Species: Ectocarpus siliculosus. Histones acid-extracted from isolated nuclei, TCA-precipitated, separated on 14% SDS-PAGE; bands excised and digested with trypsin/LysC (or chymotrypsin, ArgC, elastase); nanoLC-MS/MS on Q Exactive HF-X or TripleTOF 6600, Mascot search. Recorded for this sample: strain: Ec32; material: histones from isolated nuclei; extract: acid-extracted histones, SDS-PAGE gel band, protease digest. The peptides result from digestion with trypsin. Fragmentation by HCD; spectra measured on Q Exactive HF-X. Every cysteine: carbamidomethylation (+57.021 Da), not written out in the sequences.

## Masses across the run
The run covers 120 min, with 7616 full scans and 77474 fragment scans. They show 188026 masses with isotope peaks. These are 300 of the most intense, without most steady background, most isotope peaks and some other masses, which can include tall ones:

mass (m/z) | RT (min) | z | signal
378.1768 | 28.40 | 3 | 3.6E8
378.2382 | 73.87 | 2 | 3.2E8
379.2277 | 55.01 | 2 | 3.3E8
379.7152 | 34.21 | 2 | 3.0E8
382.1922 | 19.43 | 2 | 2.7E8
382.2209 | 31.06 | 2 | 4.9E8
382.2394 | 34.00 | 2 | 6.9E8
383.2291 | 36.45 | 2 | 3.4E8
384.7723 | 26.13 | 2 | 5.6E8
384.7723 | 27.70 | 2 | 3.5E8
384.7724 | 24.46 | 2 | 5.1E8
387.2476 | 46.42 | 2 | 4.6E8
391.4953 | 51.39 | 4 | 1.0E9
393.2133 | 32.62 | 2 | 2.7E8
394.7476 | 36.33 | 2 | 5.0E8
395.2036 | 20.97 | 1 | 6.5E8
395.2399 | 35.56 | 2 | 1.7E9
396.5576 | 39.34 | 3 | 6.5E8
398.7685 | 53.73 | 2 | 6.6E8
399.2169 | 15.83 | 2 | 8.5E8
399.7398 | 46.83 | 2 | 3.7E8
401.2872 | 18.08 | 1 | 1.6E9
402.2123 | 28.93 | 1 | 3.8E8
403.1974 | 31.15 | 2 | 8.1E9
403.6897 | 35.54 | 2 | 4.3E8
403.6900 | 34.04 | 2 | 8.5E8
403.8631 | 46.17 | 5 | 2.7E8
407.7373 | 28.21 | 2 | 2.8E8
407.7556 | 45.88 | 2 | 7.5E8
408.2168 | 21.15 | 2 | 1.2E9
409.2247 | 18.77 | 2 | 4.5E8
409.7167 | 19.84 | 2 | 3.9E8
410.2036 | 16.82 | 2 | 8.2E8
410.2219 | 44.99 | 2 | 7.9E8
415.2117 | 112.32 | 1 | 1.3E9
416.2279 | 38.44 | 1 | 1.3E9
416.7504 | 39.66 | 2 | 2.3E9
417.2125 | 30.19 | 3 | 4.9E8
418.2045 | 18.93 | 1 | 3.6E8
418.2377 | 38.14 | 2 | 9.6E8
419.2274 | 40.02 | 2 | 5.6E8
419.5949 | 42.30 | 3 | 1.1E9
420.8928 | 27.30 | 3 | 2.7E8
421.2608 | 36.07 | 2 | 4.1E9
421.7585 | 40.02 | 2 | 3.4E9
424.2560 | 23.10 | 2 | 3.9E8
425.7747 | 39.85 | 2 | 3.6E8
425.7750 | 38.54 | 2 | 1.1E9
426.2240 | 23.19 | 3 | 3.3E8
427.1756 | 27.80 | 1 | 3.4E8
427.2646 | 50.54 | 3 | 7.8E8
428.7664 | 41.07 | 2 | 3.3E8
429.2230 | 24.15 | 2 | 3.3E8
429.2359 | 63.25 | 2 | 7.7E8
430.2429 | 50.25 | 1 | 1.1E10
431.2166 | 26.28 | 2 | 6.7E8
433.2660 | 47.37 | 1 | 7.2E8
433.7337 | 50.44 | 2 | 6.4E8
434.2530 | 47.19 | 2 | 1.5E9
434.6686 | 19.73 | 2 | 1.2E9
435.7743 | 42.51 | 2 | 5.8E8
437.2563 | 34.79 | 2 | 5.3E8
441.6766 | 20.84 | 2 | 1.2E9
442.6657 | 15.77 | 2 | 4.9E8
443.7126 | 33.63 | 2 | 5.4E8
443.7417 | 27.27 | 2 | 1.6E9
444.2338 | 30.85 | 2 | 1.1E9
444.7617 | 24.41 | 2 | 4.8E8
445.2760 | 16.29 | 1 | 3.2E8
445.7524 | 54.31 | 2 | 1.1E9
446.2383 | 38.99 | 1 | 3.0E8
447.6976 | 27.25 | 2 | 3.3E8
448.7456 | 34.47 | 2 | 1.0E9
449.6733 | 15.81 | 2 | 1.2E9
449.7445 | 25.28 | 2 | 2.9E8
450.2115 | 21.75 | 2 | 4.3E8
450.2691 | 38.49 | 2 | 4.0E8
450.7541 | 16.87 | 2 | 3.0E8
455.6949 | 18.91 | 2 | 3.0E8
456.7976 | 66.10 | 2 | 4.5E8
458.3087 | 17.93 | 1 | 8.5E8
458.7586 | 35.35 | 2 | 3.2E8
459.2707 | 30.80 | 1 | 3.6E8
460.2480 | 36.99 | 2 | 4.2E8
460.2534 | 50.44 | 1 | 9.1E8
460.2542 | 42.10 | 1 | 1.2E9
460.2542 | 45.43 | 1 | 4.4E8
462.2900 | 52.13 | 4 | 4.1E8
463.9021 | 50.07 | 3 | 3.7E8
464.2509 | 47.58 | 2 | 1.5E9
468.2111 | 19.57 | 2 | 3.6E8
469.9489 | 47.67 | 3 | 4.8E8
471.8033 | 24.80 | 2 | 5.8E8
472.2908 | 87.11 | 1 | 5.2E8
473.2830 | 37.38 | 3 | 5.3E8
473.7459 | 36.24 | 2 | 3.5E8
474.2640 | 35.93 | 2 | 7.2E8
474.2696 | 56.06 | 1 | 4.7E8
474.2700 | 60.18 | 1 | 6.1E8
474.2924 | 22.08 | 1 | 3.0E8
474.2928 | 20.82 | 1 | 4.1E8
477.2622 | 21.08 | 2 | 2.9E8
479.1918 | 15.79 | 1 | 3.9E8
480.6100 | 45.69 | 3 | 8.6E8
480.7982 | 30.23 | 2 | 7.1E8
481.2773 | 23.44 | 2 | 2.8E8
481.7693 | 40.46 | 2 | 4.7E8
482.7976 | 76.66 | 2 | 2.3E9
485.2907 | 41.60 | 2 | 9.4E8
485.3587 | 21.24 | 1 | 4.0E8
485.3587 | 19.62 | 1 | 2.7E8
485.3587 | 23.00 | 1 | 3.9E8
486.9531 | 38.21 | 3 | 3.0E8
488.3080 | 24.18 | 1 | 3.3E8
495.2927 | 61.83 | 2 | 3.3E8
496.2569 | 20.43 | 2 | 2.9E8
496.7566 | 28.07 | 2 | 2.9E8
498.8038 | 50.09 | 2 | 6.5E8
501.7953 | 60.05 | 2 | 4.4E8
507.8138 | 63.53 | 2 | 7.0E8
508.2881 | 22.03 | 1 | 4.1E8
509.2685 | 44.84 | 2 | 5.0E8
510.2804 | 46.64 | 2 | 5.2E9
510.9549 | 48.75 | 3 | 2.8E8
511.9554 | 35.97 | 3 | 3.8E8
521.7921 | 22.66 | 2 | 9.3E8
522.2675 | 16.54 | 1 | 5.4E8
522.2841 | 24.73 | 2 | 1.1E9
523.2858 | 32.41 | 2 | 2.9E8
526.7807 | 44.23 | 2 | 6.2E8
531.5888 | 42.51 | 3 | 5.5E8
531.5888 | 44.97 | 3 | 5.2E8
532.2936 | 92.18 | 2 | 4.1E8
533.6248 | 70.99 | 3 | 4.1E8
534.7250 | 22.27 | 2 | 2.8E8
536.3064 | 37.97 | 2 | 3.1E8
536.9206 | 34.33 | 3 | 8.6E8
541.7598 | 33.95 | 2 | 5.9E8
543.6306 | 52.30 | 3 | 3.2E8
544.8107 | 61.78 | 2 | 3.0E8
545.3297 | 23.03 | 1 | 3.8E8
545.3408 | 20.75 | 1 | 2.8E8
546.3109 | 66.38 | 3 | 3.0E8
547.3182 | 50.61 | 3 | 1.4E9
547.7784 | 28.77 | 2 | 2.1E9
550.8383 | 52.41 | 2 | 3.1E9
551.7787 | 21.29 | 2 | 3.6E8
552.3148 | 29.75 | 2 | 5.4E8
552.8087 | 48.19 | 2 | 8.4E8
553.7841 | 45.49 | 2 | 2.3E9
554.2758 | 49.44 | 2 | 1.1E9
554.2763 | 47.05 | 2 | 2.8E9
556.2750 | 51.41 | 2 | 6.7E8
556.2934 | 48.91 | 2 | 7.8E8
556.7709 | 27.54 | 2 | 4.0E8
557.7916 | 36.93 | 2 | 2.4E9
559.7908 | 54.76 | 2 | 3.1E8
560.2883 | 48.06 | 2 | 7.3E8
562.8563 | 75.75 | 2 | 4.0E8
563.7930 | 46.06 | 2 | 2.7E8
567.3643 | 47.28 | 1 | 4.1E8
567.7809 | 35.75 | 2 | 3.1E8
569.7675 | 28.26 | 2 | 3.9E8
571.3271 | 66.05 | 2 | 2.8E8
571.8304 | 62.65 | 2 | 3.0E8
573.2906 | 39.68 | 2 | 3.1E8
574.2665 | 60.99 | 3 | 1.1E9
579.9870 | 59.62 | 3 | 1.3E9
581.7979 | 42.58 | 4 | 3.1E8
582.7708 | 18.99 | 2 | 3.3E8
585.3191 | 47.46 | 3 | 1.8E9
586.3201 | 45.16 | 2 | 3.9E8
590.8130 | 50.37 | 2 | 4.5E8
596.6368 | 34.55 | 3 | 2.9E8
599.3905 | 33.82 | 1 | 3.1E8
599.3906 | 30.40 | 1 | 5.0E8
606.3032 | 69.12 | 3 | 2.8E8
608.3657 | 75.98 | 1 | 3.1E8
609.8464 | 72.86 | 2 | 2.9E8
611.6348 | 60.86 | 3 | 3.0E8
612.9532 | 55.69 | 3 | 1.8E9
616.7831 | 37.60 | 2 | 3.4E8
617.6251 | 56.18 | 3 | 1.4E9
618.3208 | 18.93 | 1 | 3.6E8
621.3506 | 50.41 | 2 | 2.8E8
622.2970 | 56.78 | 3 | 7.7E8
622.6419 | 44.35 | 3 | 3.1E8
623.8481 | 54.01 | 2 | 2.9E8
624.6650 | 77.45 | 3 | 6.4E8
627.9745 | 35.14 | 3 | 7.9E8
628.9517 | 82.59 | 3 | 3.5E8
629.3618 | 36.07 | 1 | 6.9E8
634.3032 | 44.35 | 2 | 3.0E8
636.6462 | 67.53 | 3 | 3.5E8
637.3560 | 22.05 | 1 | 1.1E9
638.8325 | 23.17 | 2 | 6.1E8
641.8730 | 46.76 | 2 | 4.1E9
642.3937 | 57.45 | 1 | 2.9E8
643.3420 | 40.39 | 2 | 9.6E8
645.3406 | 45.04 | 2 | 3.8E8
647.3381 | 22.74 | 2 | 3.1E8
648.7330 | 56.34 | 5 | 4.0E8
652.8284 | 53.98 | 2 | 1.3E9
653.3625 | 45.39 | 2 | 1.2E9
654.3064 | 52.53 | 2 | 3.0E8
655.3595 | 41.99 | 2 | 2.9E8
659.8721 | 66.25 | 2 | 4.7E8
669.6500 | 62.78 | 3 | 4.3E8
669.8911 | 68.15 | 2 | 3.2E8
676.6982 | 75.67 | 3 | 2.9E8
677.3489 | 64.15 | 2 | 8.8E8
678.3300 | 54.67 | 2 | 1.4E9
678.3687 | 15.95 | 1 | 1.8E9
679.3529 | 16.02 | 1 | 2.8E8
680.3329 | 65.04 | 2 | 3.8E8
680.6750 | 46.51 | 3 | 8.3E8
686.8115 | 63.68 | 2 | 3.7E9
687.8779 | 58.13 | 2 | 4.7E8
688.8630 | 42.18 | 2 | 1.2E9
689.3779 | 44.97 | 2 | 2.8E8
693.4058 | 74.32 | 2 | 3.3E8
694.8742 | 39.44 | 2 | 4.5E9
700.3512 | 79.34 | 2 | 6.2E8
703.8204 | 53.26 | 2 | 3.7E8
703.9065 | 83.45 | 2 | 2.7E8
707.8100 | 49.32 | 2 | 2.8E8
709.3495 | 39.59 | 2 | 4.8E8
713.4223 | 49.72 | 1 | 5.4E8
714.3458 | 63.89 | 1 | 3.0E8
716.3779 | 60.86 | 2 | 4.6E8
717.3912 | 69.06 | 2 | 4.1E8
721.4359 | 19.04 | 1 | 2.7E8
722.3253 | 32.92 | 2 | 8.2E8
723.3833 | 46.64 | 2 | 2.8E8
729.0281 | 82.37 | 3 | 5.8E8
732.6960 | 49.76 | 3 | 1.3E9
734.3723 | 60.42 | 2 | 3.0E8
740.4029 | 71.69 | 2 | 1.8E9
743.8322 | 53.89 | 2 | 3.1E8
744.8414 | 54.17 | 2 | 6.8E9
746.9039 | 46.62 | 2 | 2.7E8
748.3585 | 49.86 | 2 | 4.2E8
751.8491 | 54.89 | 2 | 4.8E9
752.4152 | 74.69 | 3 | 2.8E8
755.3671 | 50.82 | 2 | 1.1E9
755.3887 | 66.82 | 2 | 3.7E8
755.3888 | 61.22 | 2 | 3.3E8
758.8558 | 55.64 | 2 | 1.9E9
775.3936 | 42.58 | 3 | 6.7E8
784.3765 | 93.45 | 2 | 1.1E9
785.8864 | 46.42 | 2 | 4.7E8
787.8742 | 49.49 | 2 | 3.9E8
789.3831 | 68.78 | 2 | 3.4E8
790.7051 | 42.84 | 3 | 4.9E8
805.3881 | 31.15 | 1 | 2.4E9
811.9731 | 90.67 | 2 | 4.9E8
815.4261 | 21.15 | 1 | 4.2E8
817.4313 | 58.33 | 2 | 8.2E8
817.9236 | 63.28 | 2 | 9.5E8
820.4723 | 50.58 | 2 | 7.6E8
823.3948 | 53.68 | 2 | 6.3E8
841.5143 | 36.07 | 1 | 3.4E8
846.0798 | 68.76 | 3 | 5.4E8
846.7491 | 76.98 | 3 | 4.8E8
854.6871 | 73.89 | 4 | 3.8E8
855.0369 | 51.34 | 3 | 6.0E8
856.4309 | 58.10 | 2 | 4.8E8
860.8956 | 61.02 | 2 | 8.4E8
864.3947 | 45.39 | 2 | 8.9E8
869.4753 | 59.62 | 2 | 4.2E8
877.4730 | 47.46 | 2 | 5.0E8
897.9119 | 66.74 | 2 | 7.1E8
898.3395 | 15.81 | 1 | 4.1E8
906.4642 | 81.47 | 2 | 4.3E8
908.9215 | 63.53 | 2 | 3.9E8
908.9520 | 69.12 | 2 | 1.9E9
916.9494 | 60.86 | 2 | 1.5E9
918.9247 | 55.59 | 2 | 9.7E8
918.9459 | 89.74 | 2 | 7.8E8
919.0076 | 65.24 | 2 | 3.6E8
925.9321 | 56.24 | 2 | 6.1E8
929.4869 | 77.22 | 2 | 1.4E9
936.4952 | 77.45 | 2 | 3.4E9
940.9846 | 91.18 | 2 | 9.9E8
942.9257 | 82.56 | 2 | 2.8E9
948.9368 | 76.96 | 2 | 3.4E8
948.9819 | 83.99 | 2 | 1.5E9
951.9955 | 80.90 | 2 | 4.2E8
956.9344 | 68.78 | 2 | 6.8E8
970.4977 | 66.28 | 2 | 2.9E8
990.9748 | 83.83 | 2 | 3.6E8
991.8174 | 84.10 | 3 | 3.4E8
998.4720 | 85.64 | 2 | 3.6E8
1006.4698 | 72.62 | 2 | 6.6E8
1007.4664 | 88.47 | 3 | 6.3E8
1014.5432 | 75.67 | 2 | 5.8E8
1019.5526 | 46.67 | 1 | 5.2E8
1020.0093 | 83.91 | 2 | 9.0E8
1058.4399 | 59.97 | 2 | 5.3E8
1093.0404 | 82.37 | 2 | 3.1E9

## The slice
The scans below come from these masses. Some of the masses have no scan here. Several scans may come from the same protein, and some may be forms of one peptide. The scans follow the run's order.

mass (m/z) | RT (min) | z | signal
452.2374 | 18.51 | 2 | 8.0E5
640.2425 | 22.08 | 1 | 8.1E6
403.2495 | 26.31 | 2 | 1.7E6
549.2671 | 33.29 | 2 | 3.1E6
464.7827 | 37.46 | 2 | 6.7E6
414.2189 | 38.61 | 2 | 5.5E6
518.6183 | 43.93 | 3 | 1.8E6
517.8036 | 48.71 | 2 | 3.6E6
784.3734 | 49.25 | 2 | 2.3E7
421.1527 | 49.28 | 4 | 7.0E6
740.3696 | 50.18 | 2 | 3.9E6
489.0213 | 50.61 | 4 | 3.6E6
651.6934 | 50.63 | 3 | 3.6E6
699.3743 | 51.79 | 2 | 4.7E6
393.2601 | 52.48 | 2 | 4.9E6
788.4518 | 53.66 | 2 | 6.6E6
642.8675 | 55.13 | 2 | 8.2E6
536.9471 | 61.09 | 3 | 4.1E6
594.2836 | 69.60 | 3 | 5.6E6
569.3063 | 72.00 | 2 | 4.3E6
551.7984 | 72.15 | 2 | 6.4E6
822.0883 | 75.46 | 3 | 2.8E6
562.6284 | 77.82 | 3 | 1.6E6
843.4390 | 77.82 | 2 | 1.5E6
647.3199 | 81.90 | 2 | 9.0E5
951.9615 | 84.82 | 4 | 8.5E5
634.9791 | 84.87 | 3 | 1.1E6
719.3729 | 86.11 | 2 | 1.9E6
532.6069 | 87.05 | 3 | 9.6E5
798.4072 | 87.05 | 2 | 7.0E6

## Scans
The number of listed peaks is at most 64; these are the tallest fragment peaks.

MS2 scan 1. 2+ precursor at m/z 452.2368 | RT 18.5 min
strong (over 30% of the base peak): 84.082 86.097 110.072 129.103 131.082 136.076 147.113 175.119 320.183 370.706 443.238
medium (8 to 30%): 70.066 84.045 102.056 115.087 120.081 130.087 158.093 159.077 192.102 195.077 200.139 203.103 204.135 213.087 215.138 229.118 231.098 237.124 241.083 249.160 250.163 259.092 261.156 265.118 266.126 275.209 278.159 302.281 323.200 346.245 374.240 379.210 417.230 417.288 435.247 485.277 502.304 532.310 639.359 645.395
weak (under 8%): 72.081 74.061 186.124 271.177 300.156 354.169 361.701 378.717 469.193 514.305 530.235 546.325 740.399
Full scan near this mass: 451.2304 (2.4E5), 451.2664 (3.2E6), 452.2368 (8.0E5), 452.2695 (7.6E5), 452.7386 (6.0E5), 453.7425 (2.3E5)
Proposed peptide: YTHQIGGK - 0.99
Labelled peaks:
147.113  y1
204.135  y2
261.156  y3
374.240  y4
502.304  y5
639.359  y6
320.183  y6^2
740.399  y7
370.706  y7^2
265.118  b2
530.235  b4
129.103  y1-18
130.087  y1-17
186.124  y2-18
485.277  y5-17
361.701  y7-18^2
237.124  a2
443.238  parent-18^2
266.126  int(HQ)
379.210  int(HQI)
74.061  T immonium
84.045  Q-17 immonium
84.082  K-17 immonium
86.097  L/I immonium
110.072  H immonium
136.076  Y immonium

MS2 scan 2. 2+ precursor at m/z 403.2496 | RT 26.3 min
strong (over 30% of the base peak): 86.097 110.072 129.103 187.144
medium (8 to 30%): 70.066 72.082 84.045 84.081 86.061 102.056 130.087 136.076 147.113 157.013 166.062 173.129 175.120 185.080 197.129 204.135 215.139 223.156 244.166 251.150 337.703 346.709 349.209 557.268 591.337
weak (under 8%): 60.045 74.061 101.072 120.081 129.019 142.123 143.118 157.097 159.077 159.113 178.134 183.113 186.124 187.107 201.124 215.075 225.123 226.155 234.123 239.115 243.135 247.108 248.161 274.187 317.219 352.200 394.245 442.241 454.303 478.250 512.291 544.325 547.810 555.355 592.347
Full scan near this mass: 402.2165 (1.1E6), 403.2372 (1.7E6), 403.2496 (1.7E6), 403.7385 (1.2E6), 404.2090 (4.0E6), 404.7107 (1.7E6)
Proposed peptide: LHTPLPK - 0.99
Labelled peaks:
147.113  y1
244.166  y2
454.303  y4
555.355  y5
346.709  y6^2
251.150  b2
352.200  b3
129.103  y1-18
130.087  y1-17
226.155  y2-18
337.703  y6-18^2
544.325  b5-18
223.156  a2
394.245  parent-18^2
70.066  P immonium
74.061  T immonium
84.081  K-17 immonium
86.097  L/I immonium
110.072  H immonium

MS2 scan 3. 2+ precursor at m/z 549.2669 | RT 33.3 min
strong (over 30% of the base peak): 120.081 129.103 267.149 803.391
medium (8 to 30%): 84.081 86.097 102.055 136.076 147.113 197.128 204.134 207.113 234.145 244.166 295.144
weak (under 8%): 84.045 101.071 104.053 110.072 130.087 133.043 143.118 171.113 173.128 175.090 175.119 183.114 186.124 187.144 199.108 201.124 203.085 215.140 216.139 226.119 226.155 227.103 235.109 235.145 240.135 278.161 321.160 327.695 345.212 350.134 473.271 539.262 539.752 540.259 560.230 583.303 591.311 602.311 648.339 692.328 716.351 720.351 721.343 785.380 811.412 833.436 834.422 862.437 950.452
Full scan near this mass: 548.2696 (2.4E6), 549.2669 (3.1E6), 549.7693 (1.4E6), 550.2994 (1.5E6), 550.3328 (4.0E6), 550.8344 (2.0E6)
Proposed peptide: FFSNEQTPK - 0.99
Labelled peaks:
147.113  y1
244.166  y2
345.212  y3
473.271  y4
602.311  y5
716.351  y6
803.391  y7
950.452  y8
295.144  b2
129.103  y1-18
130.087  y1-17
226.155  y2-18
785.380  y7-18
267.149  a2
540.259  parent-18^2
171.113  int(TP-28)
199.108  int(TP)
207.113  int(FS-28)
235.109  int(FS)
84.045  E-18 immonium
84.081  K-17 immonium
101.071  Q immonium
102.055  E immonium
120.081  F immonium

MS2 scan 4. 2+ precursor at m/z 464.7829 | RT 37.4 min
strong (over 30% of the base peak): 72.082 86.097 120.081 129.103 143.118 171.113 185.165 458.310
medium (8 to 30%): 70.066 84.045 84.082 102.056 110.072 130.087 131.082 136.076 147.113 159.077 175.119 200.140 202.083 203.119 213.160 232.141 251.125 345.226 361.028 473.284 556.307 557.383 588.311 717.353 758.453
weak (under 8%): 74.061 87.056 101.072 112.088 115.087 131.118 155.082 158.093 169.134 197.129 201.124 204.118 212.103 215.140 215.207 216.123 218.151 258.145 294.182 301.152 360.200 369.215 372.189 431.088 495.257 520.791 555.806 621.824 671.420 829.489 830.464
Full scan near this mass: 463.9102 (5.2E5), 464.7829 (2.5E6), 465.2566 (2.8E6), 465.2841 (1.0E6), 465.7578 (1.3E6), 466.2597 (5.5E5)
Proposed peptide: VASNVIIGR - 0.99
Labelled peaks:
175.119  y1
232.141  y2
345.226  y3
458.310  y4
557.383  y5
671.420  y6
758.453  y7
829.489  y8
171.113  b2
258.145  b3
372.189  b4
158.093  y1-17
143.118  a2
131.082  int(AS-28)
159.077  int(AS)
202.083  int(SN)
301.152  int(SNV)
72.082  V immonium
86.097  L/I immonium
87.056  N immonium
112.088  R-17 immonium
Probable second peptide in the scan: VLEDLGQR, 2+, precursor 465.26. Ions: b2 213.160, y3 360.200, y4 473.284, y5 588.311, y6 717.353

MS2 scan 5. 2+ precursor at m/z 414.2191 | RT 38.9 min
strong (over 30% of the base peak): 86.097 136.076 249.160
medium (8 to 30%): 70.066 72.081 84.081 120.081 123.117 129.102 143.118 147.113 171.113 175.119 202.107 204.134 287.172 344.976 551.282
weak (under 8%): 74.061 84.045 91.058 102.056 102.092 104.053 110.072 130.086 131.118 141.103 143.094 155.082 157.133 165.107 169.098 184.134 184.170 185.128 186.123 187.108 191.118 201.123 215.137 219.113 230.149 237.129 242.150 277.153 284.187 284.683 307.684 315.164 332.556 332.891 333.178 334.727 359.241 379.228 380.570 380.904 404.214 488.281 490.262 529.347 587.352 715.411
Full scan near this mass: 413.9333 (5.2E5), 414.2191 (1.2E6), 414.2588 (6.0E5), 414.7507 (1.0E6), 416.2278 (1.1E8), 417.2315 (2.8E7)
Proposed peptide: YIFAEGK - 0.99
Labelled peaks:
147.113  y1
204.134  y2
333.178  y3
404.214  y4
551.282  y5
277.153  b2
129.102  y1-18
130.086  y1-17
186.123  y2-18
187.108  y2-17
315.164  y3-18
249.160  a2
191.118  int(FA-28)
219.113  int(FA)
84.045  E-18 immonium
84.081  K-17 immonium
86.097  L/I immonium
102.056  E immonium
120.081  F immonium
136.076  Y immonium

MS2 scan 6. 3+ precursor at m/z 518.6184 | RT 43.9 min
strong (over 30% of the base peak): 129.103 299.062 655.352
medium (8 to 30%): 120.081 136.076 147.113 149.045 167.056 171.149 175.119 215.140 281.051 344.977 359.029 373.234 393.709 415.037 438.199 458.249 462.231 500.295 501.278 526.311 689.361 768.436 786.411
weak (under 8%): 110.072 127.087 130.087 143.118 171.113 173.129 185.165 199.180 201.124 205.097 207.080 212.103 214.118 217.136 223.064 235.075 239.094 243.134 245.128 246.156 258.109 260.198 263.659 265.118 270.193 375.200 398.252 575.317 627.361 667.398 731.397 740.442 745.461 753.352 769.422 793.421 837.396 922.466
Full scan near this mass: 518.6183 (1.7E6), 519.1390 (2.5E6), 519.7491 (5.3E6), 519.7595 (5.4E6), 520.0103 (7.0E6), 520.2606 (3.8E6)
Proposed peptide: RLQQELPNLSEAR - 0.99
Labelled peaks:
175.119  y1
246.156  y2
375.200  y3
462.231  y4
575.317  y5
689.361  y6
786.411  y7
393.709  y7^2
270.193  b2
398.252  b3
526.311  b4
263.659  b4^2
655.352  b5
768.436  b6
127.087  b2-17^2
627.361  a5
740.442  a6

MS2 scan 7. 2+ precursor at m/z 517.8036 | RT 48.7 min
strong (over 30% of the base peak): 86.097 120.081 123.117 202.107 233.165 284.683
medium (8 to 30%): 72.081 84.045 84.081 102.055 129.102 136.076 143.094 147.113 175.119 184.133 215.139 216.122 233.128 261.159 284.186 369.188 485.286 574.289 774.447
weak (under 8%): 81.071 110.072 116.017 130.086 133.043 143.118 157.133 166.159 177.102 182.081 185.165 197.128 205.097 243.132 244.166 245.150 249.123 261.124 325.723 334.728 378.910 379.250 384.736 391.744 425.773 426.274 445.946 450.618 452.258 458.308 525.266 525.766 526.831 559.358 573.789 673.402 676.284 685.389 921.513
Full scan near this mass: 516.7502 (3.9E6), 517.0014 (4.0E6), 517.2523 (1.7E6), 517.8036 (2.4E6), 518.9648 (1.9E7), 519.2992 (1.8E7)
Proposed peptide: IFTNTALVR - 0.99
Labelled peaks:
175.119  y1
458.308  y4
559.358  y5
673.402  y6
774.447  y7
921.513  y8
261.159  b2
452.258  y8-18^2
233.165  a2
72.081  V immonium
86.097  L/I immonium
120.081  F immonium

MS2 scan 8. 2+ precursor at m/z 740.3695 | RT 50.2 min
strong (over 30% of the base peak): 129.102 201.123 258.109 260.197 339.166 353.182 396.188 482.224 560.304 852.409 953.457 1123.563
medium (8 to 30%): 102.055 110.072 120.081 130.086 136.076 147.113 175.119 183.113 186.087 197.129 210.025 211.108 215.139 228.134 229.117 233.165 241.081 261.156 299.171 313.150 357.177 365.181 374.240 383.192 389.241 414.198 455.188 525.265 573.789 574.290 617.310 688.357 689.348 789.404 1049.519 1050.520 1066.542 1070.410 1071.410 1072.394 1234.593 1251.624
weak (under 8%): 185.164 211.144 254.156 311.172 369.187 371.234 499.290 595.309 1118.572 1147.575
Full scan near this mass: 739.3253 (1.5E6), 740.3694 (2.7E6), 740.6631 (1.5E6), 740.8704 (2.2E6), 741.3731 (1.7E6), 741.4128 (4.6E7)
Proposed peptide: EVQGLTYEGELNK - 0.99
Labelled peaks:
147.113  y1
261.156  y2
374.240  y3
560.304  y5
689.348  y6
852.409  y7
953.457  y8
1066.542  y9
1123.563  y10
1251.624  y11
229.117  b2
357.177  b3
414.198  b4
129.102  y1-18
130.086  y1-17
1049.519  y9-17
525.265  y9-17^2
1234.593  y11-17
617.310  y11-18^2
211.108  b2-18
339.166  b3-18
396.188  b4-18
102.055  a1
201.123  a2
186.087  int(QG)
197.129  int(LT-18)
215.139  int(LT)
228.134  int(VQ)
299.171  int(QGL)
136.076  Y immonium
1050.520  y9-17 isotope

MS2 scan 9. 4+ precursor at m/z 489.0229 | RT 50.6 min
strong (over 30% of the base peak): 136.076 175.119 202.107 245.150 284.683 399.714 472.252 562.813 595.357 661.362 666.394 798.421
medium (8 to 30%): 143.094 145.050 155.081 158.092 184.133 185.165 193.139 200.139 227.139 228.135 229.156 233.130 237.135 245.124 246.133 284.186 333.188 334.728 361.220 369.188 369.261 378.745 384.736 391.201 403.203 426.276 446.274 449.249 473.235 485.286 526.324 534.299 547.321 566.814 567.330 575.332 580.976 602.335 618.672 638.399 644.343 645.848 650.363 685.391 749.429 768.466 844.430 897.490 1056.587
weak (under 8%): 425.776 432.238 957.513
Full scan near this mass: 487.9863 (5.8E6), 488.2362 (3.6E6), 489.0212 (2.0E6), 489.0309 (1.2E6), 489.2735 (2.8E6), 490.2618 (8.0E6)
Proposed peptide: VLRPEAYGGLVHNTLTGR - 0.99
Labelled peaks:
175.119  y1
333.188  y3
446.274  y4
547.321  y5
661.362  y6
798.421  y7
399.714  y7^2
897.490  y8
449.249  y8^2
534.299  y10^2
562.813  y11^2
644.343  y12^2
580.976  y16^3
618.672  y17^3
369.261  b3
595.357  b5
666.394  b6
472.252  b9^2
1056.587  b10
158.092  y1-17
391.201  y7-17^2
185.165  a2
638.399  a6
228.135  int(GGL)
237.135  int(VH)
136.076  Y immonium

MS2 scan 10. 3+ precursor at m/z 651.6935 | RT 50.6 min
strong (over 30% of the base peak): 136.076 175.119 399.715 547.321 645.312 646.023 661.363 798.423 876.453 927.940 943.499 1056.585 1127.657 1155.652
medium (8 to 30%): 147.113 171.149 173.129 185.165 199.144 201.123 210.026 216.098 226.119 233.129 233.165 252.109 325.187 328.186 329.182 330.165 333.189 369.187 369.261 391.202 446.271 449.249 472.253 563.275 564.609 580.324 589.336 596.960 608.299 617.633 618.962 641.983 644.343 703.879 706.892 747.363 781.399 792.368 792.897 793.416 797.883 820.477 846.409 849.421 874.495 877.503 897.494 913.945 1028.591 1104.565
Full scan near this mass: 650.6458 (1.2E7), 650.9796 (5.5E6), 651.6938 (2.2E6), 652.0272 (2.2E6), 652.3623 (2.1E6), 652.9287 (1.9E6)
The same neutral mass as scan 9, at another charge and at about the same time. Shared peaks include that scan's y4, y5, y6, y7, y7^2, y8, y8^2 and y12^2.
Proposed peptide: VLRPEAYGGLVHNTLTGR - 0.99
Labelled peaks:
175.119  y1
333.189  y3
446.271  y4
547.321  y5
661.363  y6
798.423  y7
399.715  y7^2
897.494  y8
449.249  y8^2
644.343  y12^2
369.261  b3
943.499  b9
472.253  b9^2
1056.585  b10
1155.652  b11
703.879  b13^2
781.399  y7-17
391.202  y7-17^2
325.187  b6-17^2
185.165  a2
1028.591  a10
1127.657  a11
646.023  parent-17^3
216.098  int(NT)
252.109  int(HN)
329.182  int(NTL)
136.076  Y immonium

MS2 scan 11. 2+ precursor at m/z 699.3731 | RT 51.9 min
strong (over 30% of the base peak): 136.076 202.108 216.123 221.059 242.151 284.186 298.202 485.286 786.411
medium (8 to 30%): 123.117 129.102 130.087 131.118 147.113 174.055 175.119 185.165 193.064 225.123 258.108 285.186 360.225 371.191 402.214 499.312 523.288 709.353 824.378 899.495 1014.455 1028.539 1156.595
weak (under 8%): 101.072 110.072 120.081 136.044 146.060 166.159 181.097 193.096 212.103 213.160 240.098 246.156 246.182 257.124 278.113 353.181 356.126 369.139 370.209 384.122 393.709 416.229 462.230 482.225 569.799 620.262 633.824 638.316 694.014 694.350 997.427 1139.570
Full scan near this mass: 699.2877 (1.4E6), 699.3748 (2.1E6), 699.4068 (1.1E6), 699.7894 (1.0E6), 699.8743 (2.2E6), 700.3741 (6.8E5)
Against scan 6, the neutral mass is about 156.10 Da lighter. Recurring here: scan 6's y1, y2, y4, y7 and y7^2. Shifted by that mass: scan 6's b3 to 242.151 (b2 here), b4 to 370.209 (b3 here).
Proposed peptide: LQQELPNLSEAR - 0.99
Labelled peaks:
175.119  y1
246.156  y2
462.230  y4
786.411  y7
393.709  y7^2
899.495  y8
1028.539  y9
1156.595  y10
242.151  b2
370.209  b3
1139.570  y10-17
569.799  y10-18^2
633.824  y11-18^2
225.123  b2-17
353.181  b3-17
482.225  b4-17
371.191  int(QEL)
101.072  Q immonium

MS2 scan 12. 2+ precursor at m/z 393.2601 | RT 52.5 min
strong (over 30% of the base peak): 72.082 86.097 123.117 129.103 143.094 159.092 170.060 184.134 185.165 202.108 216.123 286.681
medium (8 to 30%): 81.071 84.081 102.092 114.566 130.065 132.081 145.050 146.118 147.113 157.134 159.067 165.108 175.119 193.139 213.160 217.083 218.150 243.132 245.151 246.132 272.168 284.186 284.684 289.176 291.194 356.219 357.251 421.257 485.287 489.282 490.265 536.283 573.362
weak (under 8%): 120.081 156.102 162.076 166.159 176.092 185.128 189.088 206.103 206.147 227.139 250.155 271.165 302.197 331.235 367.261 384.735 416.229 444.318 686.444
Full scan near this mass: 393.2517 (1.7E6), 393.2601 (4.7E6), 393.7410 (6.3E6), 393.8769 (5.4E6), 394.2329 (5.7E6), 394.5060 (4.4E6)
Proposed peptide: VLELLAK - 0.98
Labelled peaks:
147.113  y1
218.150  y2
331.235  y3
444.318  y4
573.362  y5
686.444  y6
213.160  b2
129.103  y1-18
185.165  a2
72.082  V immonium
84.081  K-17 immonium
86.097  L/I immonium

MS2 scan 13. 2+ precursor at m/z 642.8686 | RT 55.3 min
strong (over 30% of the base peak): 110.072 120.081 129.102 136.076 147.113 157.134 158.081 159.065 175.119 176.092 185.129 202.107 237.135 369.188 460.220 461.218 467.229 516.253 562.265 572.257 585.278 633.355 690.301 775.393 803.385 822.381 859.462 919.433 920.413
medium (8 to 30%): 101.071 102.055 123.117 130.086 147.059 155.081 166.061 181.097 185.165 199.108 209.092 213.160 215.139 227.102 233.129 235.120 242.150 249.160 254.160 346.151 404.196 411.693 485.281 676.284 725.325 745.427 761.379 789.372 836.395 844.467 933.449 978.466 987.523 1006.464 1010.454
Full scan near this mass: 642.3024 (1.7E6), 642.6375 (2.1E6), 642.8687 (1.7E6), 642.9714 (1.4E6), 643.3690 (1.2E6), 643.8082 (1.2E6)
Proposed peptide: AILQNTELLNR - 0.90
Labelled peaks:
175.119  y1
745.427  y6
859.462  y7
987.523  y8
185.129  b2
157.134  a2
101.071  Q immonium
102.055  E immonium

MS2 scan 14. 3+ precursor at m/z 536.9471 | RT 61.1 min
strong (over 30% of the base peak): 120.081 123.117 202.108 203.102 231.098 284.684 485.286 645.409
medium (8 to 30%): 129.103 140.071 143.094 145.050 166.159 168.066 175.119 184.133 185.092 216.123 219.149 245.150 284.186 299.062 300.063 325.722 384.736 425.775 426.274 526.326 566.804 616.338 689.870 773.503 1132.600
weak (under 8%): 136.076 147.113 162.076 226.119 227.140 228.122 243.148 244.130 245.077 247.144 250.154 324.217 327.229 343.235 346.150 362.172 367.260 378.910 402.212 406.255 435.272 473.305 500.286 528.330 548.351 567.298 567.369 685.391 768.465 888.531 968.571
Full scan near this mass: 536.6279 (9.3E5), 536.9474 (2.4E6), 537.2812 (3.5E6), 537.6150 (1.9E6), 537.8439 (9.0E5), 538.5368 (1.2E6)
Proposed peptide: TEFVDEDKPLFIR - 0.99
Labelled peaks:
175.119  y1
435.272  y3
548.351  y4
645.409  y5
773.503  y6
888.531  y7
1132.600  y9
566.804  y9^2
616.338  y10^2
689.870  y11^2
231.098  b2
500.286  y8-18^2
203.102  a2
362.172  int(FVD)
120.081  F immonium

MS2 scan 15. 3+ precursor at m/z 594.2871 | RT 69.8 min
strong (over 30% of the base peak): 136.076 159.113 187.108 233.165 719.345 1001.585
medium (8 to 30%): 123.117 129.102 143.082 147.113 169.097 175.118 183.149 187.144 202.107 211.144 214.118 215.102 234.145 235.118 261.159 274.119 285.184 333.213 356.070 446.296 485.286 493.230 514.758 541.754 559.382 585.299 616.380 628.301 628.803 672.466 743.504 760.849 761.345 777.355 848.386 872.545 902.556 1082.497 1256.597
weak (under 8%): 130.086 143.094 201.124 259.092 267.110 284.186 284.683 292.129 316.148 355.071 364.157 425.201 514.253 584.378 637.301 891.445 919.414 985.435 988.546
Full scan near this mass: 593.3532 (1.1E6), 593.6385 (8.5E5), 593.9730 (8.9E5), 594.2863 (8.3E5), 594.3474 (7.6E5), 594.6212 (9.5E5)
Proposed peptide: FLGSFFPHEPEFNGR - 0.90
Labelled peaks:
175.118  y1
719.345  y6
848.386  y7
493.230  y8^2
1082.497  y9
541.754  y9^2
760.849  y13^2
261.159  b2
233.165  a2
761.345  y13^2 isotope

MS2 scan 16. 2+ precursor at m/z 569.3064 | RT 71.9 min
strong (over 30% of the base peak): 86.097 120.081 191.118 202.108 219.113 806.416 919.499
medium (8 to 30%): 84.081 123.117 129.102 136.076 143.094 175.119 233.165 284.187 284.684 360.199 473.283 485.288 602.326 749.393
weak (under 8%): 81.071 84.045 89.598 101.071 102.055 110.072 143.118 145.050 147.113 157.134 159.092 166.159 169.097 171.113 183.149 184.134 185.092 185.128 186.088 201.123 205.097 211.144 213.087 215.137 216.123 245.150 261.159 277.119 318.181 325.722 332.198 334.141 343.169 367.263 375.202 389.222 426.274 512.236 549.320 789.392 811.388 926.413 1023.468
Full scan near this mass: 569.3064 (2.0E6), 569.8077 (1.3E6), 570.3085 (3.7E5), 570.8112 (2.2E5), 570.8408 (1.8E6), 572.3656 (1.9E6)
Proposed peptide: AFLGFELGQR - 0.99
Labelled peaks:
175.119  y1
360.199  y3
473.283  y4
602.326  y5
749.393  y6
375.202  y6^2
806.416  y7
919.499  y8
219.113  b2
332.198  b3
389.222  b4
343.169  y3-17
789.392  y7-17
191.118  a2
143.118  int(LG-28)
171.113  int(LG)
186.088  int(GQ)
205.097  int(GF)
233.165  int(FL-28)
261.159  int(FL)
277.119  int(FE)
318.181  int(FLG)
334.141  int(GFE)
84.045  E-18 immonium
86.097  L/I immonium
101.071  Q immonium
102.055  E immonium
120.081  F immonium

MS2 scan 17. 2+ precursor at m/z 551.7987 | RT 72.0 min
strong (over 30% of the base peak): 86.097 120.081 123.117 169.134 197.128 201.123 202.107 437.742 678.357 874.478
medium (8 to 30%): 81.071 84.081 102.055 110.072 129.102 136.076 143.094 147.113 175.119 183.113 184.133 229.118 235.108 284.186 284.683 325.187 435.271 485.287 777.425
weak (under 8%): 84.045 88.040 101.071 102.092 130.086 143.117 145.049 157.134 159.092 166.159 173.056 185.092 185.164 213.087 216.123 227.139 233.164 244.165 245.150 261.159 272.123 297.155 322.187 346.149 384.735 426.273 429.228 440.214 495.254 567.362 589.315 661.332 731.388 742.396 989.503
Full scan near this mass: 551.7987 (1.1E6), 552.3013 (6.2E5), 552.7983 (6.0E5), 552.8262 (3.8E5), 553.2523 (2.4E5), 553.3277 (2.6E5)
Proposed peptide: IDPVQDLFR - 0.99
Labelled peaks:
175.119  y1
322.187  y2
435.271  y3
678.357  y5
777.425  y6
874.478  y7
437.742  y7^2
989.503  y8
495.254  y8^2
229.118  b2
661.332  y5-17
429.228  y7-17^2
201.123  a2
169.134  int(PV-28)
185.092  int(DP-28)
197.128  int(PV)
213.087  int(DP)
233.164  int(LF-28)
261.159  int(LF)
325.187  int(PVQ)
440.214  int(DPVQ)
84.045  Q-17 immonium
86.097  L/I immonium
88.040  D immonium
101.071  Q immonium
120.081  F immonium

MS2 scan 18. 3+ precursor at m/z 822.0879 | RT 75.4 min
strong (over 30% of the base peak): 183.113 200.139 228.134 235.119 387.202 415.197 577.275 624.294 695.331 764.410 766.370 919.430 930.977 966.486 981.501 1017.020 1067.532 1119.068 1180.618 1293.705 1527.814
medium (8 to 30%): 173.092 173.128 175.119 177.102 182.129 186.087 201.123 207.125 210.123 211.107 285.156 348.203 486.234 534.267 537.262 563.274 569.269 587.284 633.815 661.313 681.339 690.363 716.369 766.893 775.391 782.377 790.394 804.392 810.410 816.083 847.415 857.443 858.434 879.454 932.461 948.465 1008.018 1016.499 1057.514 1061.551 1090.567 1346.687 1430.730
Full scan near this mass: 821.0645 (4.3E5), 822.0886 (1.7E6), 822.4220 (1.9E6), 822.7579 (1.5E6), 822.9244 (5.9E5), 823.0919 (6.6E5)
Proposed peptide: QVGFATFGEPHILTSLAASSSSTR - 0.99
Labelled peaks:
175.119  y1
537.262  y5
624.294  y6
695.331  y7
766.370  y8
879.454  y9
966.486  y10
1067.532  y11
534.267  y11^2
1180.618  y12
1293.705  y13
1527.814  y15
764.410  y15^2
857.443  y17^2
930.977  y18^2
981.501  y19^2
1017.020  y20^2
1119.068  y22^2
228.134  b2
285.156  b3
1008.018  b20^2
210.123  b2-18
211.107  b2-17
415.197  b4-17
486.234  b5-17
587.284  b6-17
790.394  b8-18
919.430  b9-18
577.275  b11-18^2
633.815  b12-18^2
690.363  b13-18^2
200.139  a2
816.083  parent-18^3
173.092  int(AT)
173.128  int(SL-28)
183.113  int(SL-18)
201.123  int(SL)
207.125  int(PH-28)
235.119  int(PH)
348.203  int(PHI)

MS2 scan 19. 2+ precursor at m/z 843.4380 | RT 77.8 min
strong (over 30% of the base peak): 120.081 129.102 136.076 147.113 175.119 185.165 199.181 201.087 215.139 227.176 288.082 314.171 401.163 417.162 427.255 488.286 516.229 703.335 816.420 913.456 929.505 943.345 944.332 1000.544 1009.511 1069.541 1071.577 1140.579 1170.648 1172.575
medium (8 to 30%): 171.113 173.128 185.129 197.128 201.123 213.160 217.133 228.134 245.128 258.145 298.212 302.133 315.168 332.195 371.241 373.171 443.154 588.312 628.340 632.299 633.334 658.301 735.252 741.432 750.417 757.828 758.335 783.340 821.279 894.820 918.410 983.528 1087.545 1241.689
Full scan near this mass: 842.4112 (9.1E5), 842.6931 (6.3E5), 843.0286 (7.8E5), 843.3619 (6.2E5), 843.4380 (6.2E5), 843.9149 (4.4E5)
Proposed peptide: VDTEAVAALLAEEQAR - 0.98
Labelled peaks:
175.119  y1
632.299  y5
703.335  y6
816.420  y7
929.505  y8
1000.544  y9
1071.577  y10
1170.648  y11
1241.689  y12
516.229  b5
298.212  int(ALL)
302.133  int(TEA)
314.171  int(LAE)
417.162  int(DTEA)
427.255  int(LLAE)

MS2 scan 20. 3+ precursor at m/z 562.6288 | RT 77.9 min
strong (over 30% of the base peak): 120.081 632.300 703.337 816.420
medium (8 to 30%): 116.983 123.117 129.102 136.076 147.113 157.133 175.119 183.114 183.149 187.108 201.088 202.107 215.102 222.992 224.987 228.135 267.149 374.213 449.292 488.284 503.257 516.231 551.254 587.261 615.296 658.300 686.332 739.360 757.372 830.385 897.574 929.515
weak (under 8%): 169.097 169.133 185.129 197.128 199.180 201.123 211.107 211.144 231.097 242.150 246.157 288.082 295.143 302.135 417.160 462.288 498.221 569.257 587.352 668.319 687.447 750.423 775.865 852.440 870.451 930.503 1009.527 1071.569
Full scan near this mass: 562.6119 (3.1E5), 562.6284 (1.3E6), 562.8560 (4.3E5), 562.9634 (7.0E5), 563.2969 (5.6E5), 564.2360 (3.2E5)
Same neutral mass as scan 19, in a different charge state and at about the same time. Recurring here: that scan's b5, y1, y5, y6, y7, y8 and y10.
Proposed peptide: VDTEAVAALLAEEQAR - 0.99
Labelled peaks:
175.119  y1
246.157  y2
374.213  y3
503.257  y4
632.300  y5
703.337  y6
816.420  y7
929.515  y8
1071.569  y10
215.102  b2
516.231  b5
615.296  b6
686.332  b7
757.372  b8
870.451  b9
498.221  b5-18
668.319  b7-18
739.360  b8-18
852.440  b9-18
187.108  a2
157.133  int(AL-28)
185.129  int(AL)
201.088  int(EA)
231.097  int(TE)
242.150  int(AVA)
302.135  int(TEA)
417.160  int(DTEA)

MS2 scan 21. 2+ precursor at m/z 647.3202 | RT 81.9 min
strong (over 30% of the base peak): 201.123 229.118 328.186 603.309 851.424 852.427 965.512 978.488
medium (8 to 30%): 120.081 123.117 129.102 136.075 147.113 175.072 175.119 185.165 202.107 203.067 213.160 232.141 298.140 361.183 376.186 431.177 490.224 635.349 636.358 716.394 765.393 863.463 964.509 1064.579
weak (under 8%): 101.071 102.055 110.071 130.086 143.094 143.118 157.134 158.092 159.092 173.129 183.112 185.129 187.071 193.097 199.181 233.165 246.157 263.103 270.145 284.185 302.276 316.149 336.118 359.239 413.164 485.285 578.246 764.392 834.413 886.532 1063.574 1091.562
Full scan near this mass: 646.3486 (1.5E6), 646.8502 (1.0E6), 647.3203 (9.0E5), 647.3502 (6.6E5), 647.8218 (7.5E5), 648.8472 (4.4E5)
Proposed peptide: DSLDFLSPTE[Methyl]R - 0.85 / something unlisted - 0.15
Labelled peaks:
175.119  y1
603.309  y5
716.394  y6
863.463  y7
978.488  y8
203.067  b2
316.149  b3
431.177  b4
578.246  b5
158.092  y1-17
298.140  b3-18
413.164  b4-18
175.072  a2
376.186  int(LDF)
120.081  F immonium

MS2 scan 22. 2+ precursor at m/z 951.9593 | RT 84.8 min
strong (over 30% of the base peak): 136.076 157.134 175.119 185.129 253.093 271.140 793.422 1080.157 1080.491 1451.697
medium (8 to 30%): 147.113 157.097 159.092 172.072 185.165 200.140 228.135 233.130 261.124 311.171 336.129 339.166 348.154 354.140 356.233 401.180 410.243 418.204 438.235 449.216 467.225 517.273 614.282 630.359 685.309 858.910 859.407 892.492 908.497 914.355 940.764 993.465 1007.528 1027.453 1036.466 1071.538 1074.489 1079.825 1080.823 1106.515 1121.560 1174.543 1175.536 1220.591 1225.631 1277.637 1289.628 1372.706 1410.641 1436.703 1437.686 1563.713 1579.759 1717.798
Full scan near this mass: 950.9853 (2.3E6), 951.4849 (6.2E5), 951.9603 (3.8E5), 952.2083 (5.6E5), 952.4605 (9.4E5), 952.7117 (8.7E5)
Proposed peptide: DHTLFAM[Oxidation]YPGFVVFSR - 0.90
Labelled peaks:
175.119  y1
908.497  y8
1289.628  y11
1436.703  y12
253.093  b2
354.140  b3
467.225  b4
1225.631  y11-64
1372.706  y12-64
336.129  b3-18
449.216  b4-18
136.076  Y immonium

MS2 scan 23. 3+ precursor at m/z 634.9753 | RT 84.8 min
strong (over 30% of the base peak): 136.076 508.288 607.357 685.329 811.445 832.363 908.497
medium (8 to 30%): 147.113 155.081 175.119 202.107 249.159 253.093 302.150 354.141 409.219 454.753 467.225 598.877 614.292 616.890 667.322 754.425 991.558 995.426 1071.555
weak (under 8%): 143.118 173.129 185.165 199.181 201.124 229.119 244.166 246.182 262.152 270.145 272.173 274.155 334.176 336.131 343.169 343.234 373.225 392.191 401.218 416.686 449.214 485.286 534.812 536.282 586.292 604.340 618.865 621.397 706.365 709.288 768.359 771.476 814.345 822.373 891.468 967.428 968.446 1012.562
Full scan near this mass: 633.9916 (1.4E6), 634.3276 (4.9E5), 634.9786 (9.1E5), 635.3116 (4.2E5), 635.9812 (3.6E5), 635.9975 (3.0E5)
Same neutral mass as scan 22, in a different charge state and at about the same time. Recurring here: scan 22's b2, b3, b4, y1 and y8.
Proposed peptide: DHTLFAM[Oxidation]YPGFVVFSR - 0.90
Labelled peaks:
175.119  y1
262.152  y2
409.219  y3
508.288  y4
607.357  y5
754.425  y6
811.445  y7
908.497  y8
454.753  y8^2
1071.555  y9
536.282  y9^2
253.093  b2
354.141  b3
467.225  b4
614.292  b5
685.329  b6
343.169  b6^2
832.363  b7
416.686  b7^2
995.426  b8
392.191  y3-17
891.468  y8-17
336.131  b3-18
449.214  b4-18
667.322  b6-18
967.428  a8
155.081  int(PG)
302.150  int(PGF)
334.176  int(VFS)
401.218  int(PGFV)
136.076  Y immonium

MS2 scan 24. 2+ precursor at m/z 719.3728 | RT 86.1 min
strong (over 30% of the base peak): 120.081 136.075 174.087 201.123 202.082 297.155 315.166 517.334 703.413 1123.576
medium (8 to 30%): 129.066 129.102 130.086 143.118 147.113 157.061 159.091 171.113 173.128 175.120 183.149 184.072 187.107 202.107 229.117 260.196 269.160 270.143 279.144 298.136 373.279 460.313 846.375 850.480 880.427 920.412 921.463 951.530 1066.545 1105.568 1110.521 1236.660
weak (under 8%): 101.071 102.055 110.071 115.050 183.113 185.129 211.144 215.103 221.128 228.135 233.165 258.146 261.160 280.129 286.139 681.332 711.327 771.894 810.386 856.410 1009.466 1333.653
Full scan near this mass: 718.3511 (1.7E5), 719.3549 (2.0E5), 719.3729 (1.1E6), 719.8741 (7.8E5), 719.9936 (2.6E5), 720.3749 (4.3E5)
Proposed peptide: NSLGDTFWGSLIK - 0.99
Labelled peaks:
147.113  y1
260.196  y2
373.279  y3
460.313  y4
517.334  y5
703.413  y6
850.480  y7
951.530  y8
1066.545  y9
1123.576  y10
1236.660  y11
202.082  b2
315.166  b3
129.102  y1-18
130.086  y1-17
1105.568  y10-18
184.072  b2-18
297.155  b3-18
298.136  b3-17
174.087  a2
143.118  int(LG-28)
171.113  int(LG)
173.128  int(SL-28)
183.113  int(SL-18)
201.123  int(SL)
258.146  int(SLG)
286.139  int(LGD)
120.081  F immonium
159.091  W immonium

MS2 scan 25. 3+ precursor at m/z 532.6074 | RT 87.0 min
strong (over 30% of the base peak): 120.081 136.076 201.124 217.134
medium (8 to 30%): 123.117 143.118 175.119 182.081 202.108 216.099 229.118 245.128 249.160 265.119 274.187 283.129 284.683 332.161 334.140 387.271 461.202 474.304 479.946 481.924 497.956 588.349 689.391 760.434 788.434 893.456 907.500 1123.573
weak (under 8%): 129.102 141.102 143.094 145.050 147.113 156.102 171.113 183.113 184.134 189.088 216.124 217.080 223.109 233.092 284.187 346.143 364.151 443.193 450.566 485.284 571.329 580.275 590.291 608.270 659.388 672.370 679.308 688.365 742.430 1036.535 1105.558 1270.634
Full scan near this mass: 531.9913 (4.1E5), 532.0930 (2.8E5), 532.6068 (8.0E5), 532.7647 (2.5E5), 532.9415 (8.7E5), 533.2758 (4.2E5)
Proposed peptide: DIPFSEFATNSLVR - 0.99
Labelled peaks:
175.119  y1
274.187  y2
387.271  y3
474.304  y4
588.349  y5
689.391  y6
760.434  y7
907.500  y8
1036.535  y9
1123.573  y10
1270.634  y11
229.118  b2
571.329  y5-17
672.370  y6-17
742.430  y7-18
1105.558  y10-18
201.124  a2
189.088  int(SE-28)
216.099  int(TN)
217.080  int(SE)
217.134  int(PF-28)
245.128  int(PF)
332.161  int(PFS)
364.151  int(FSE)
461.202  int(PFSE)
608.270  int(PFSEF)
679.308  int(PFSEFA)
120.081  F immonium

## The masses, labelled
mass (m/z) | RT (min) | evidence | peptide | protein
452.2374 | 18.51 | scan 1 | YTHQIGGK | nad11
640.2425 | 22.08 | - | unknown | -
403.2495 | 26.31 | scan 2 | LHTPLPK | vBPO
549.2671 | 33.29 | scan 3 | FFSNEQTPK | Brix domain-containing protein (D8LJM9)
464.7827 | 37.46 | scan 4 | VASNVIIGR | vBPO
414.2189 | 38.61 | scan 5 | YIFAEGK | Brix domain-containing protein (D8LJM9)
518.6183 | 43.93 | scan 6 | RLQQELPNLSEAR | vBPO
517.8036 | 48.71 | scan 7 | IFTNTALVR | nad11
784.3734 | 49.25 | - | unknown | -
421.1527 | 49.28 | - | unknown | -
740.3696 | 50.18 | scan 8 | EVQGLTYEGELNK | vBPO
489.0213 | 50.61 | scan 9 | VLRPEAYGGLVHNTLTGR | vBPO
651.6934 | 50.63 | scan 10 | VLRPEAYGGLVHNTLTGR | vBPO
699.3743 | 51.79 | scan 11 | LQQELPNLSEAR | vBPO
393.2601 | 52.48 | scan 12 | VLELLAK | vBPO
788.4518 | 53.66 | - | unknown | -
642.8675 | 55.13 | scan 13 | AILQNTELLNR | vBPO
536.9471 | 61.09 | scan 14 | TEFVDEDKPLFIR | vBPO
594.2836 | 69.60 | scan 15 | FLGSFFPHEPEFNGR | Brix domain-containing protein (D8LJM9)
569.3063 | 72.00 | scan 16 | AFLGFELGQR | vBPO
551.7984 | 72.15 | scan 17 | IDPVQDLFR | vBPO
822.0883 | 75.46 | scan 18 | QVGFATFGEPHILTSLAASSSSTR | vBPO
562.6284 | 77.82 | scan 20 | VDTEAVAALLAEEQAR | 50S ribosomal protein L27, chloroplastic (D7FJF8)
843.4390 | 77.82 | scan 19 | VDTEAVAALLAEEQAR | 50S ribosomal protein L27, chloroplastic (D7FJF8)
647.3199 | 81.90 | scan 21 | DSLDFLSPTE[Methyl]R | vBPO
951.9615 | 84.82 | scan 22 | DHTLFAM[Oxidation]YPGFVVFSR | 50S ribosomal protein L27, chloroplastic (D7FJF8)
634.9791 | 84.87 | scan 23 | DHTLFAM[Oxidation]YPGFVVFSR | 50S ribosomal protein L27, chloroplastic (D7FJF8)
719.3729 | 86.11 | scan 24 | NSLGDTFWGSLIK | nad11
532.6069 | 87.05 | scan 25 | DIPFSEFATNSLVR | vBPO
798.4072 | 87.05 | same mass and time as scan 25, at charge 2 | DIPFSEFATNSLVR | vBPO

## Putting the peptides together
- Scans 1, 7 and 24: 3 peptides of NADH dehydrogenase subunit 11 (nad11, A0A5J6CBK2). These scans cover residues 72-80, 128-140 and 155-162 of its 206 residues.
- Scans 2, 4, 6, 8, 9, 10, 11, 12, 13, 14, 16, 17, 18, 21 and 25: 14 peptides of Vanadium-dependent bromoperoxidase (vBPO, D8LTP5). These scans cover residues 42-52, 184-197, 222-230, 289-301, 345-368, 380-415, 469-478, 512-533, 558-570 and 590-596 of its 642 residues.
- Scans 3, 5 and 15: 3 peptides of Brix domain-containing protein (Esi_0026_0122, D8LJM9). These scans cover residues 86-94, 212-226 and 245-251 of its 307 residues.
- Scans 19, 20, 22 and 23: 2 peptides of 50S ribosomal protein L27, chloroplastic (Esi_0133_0066, D7FJF8). These scans cover residues 189-204 and 220-235 of its 249 residues.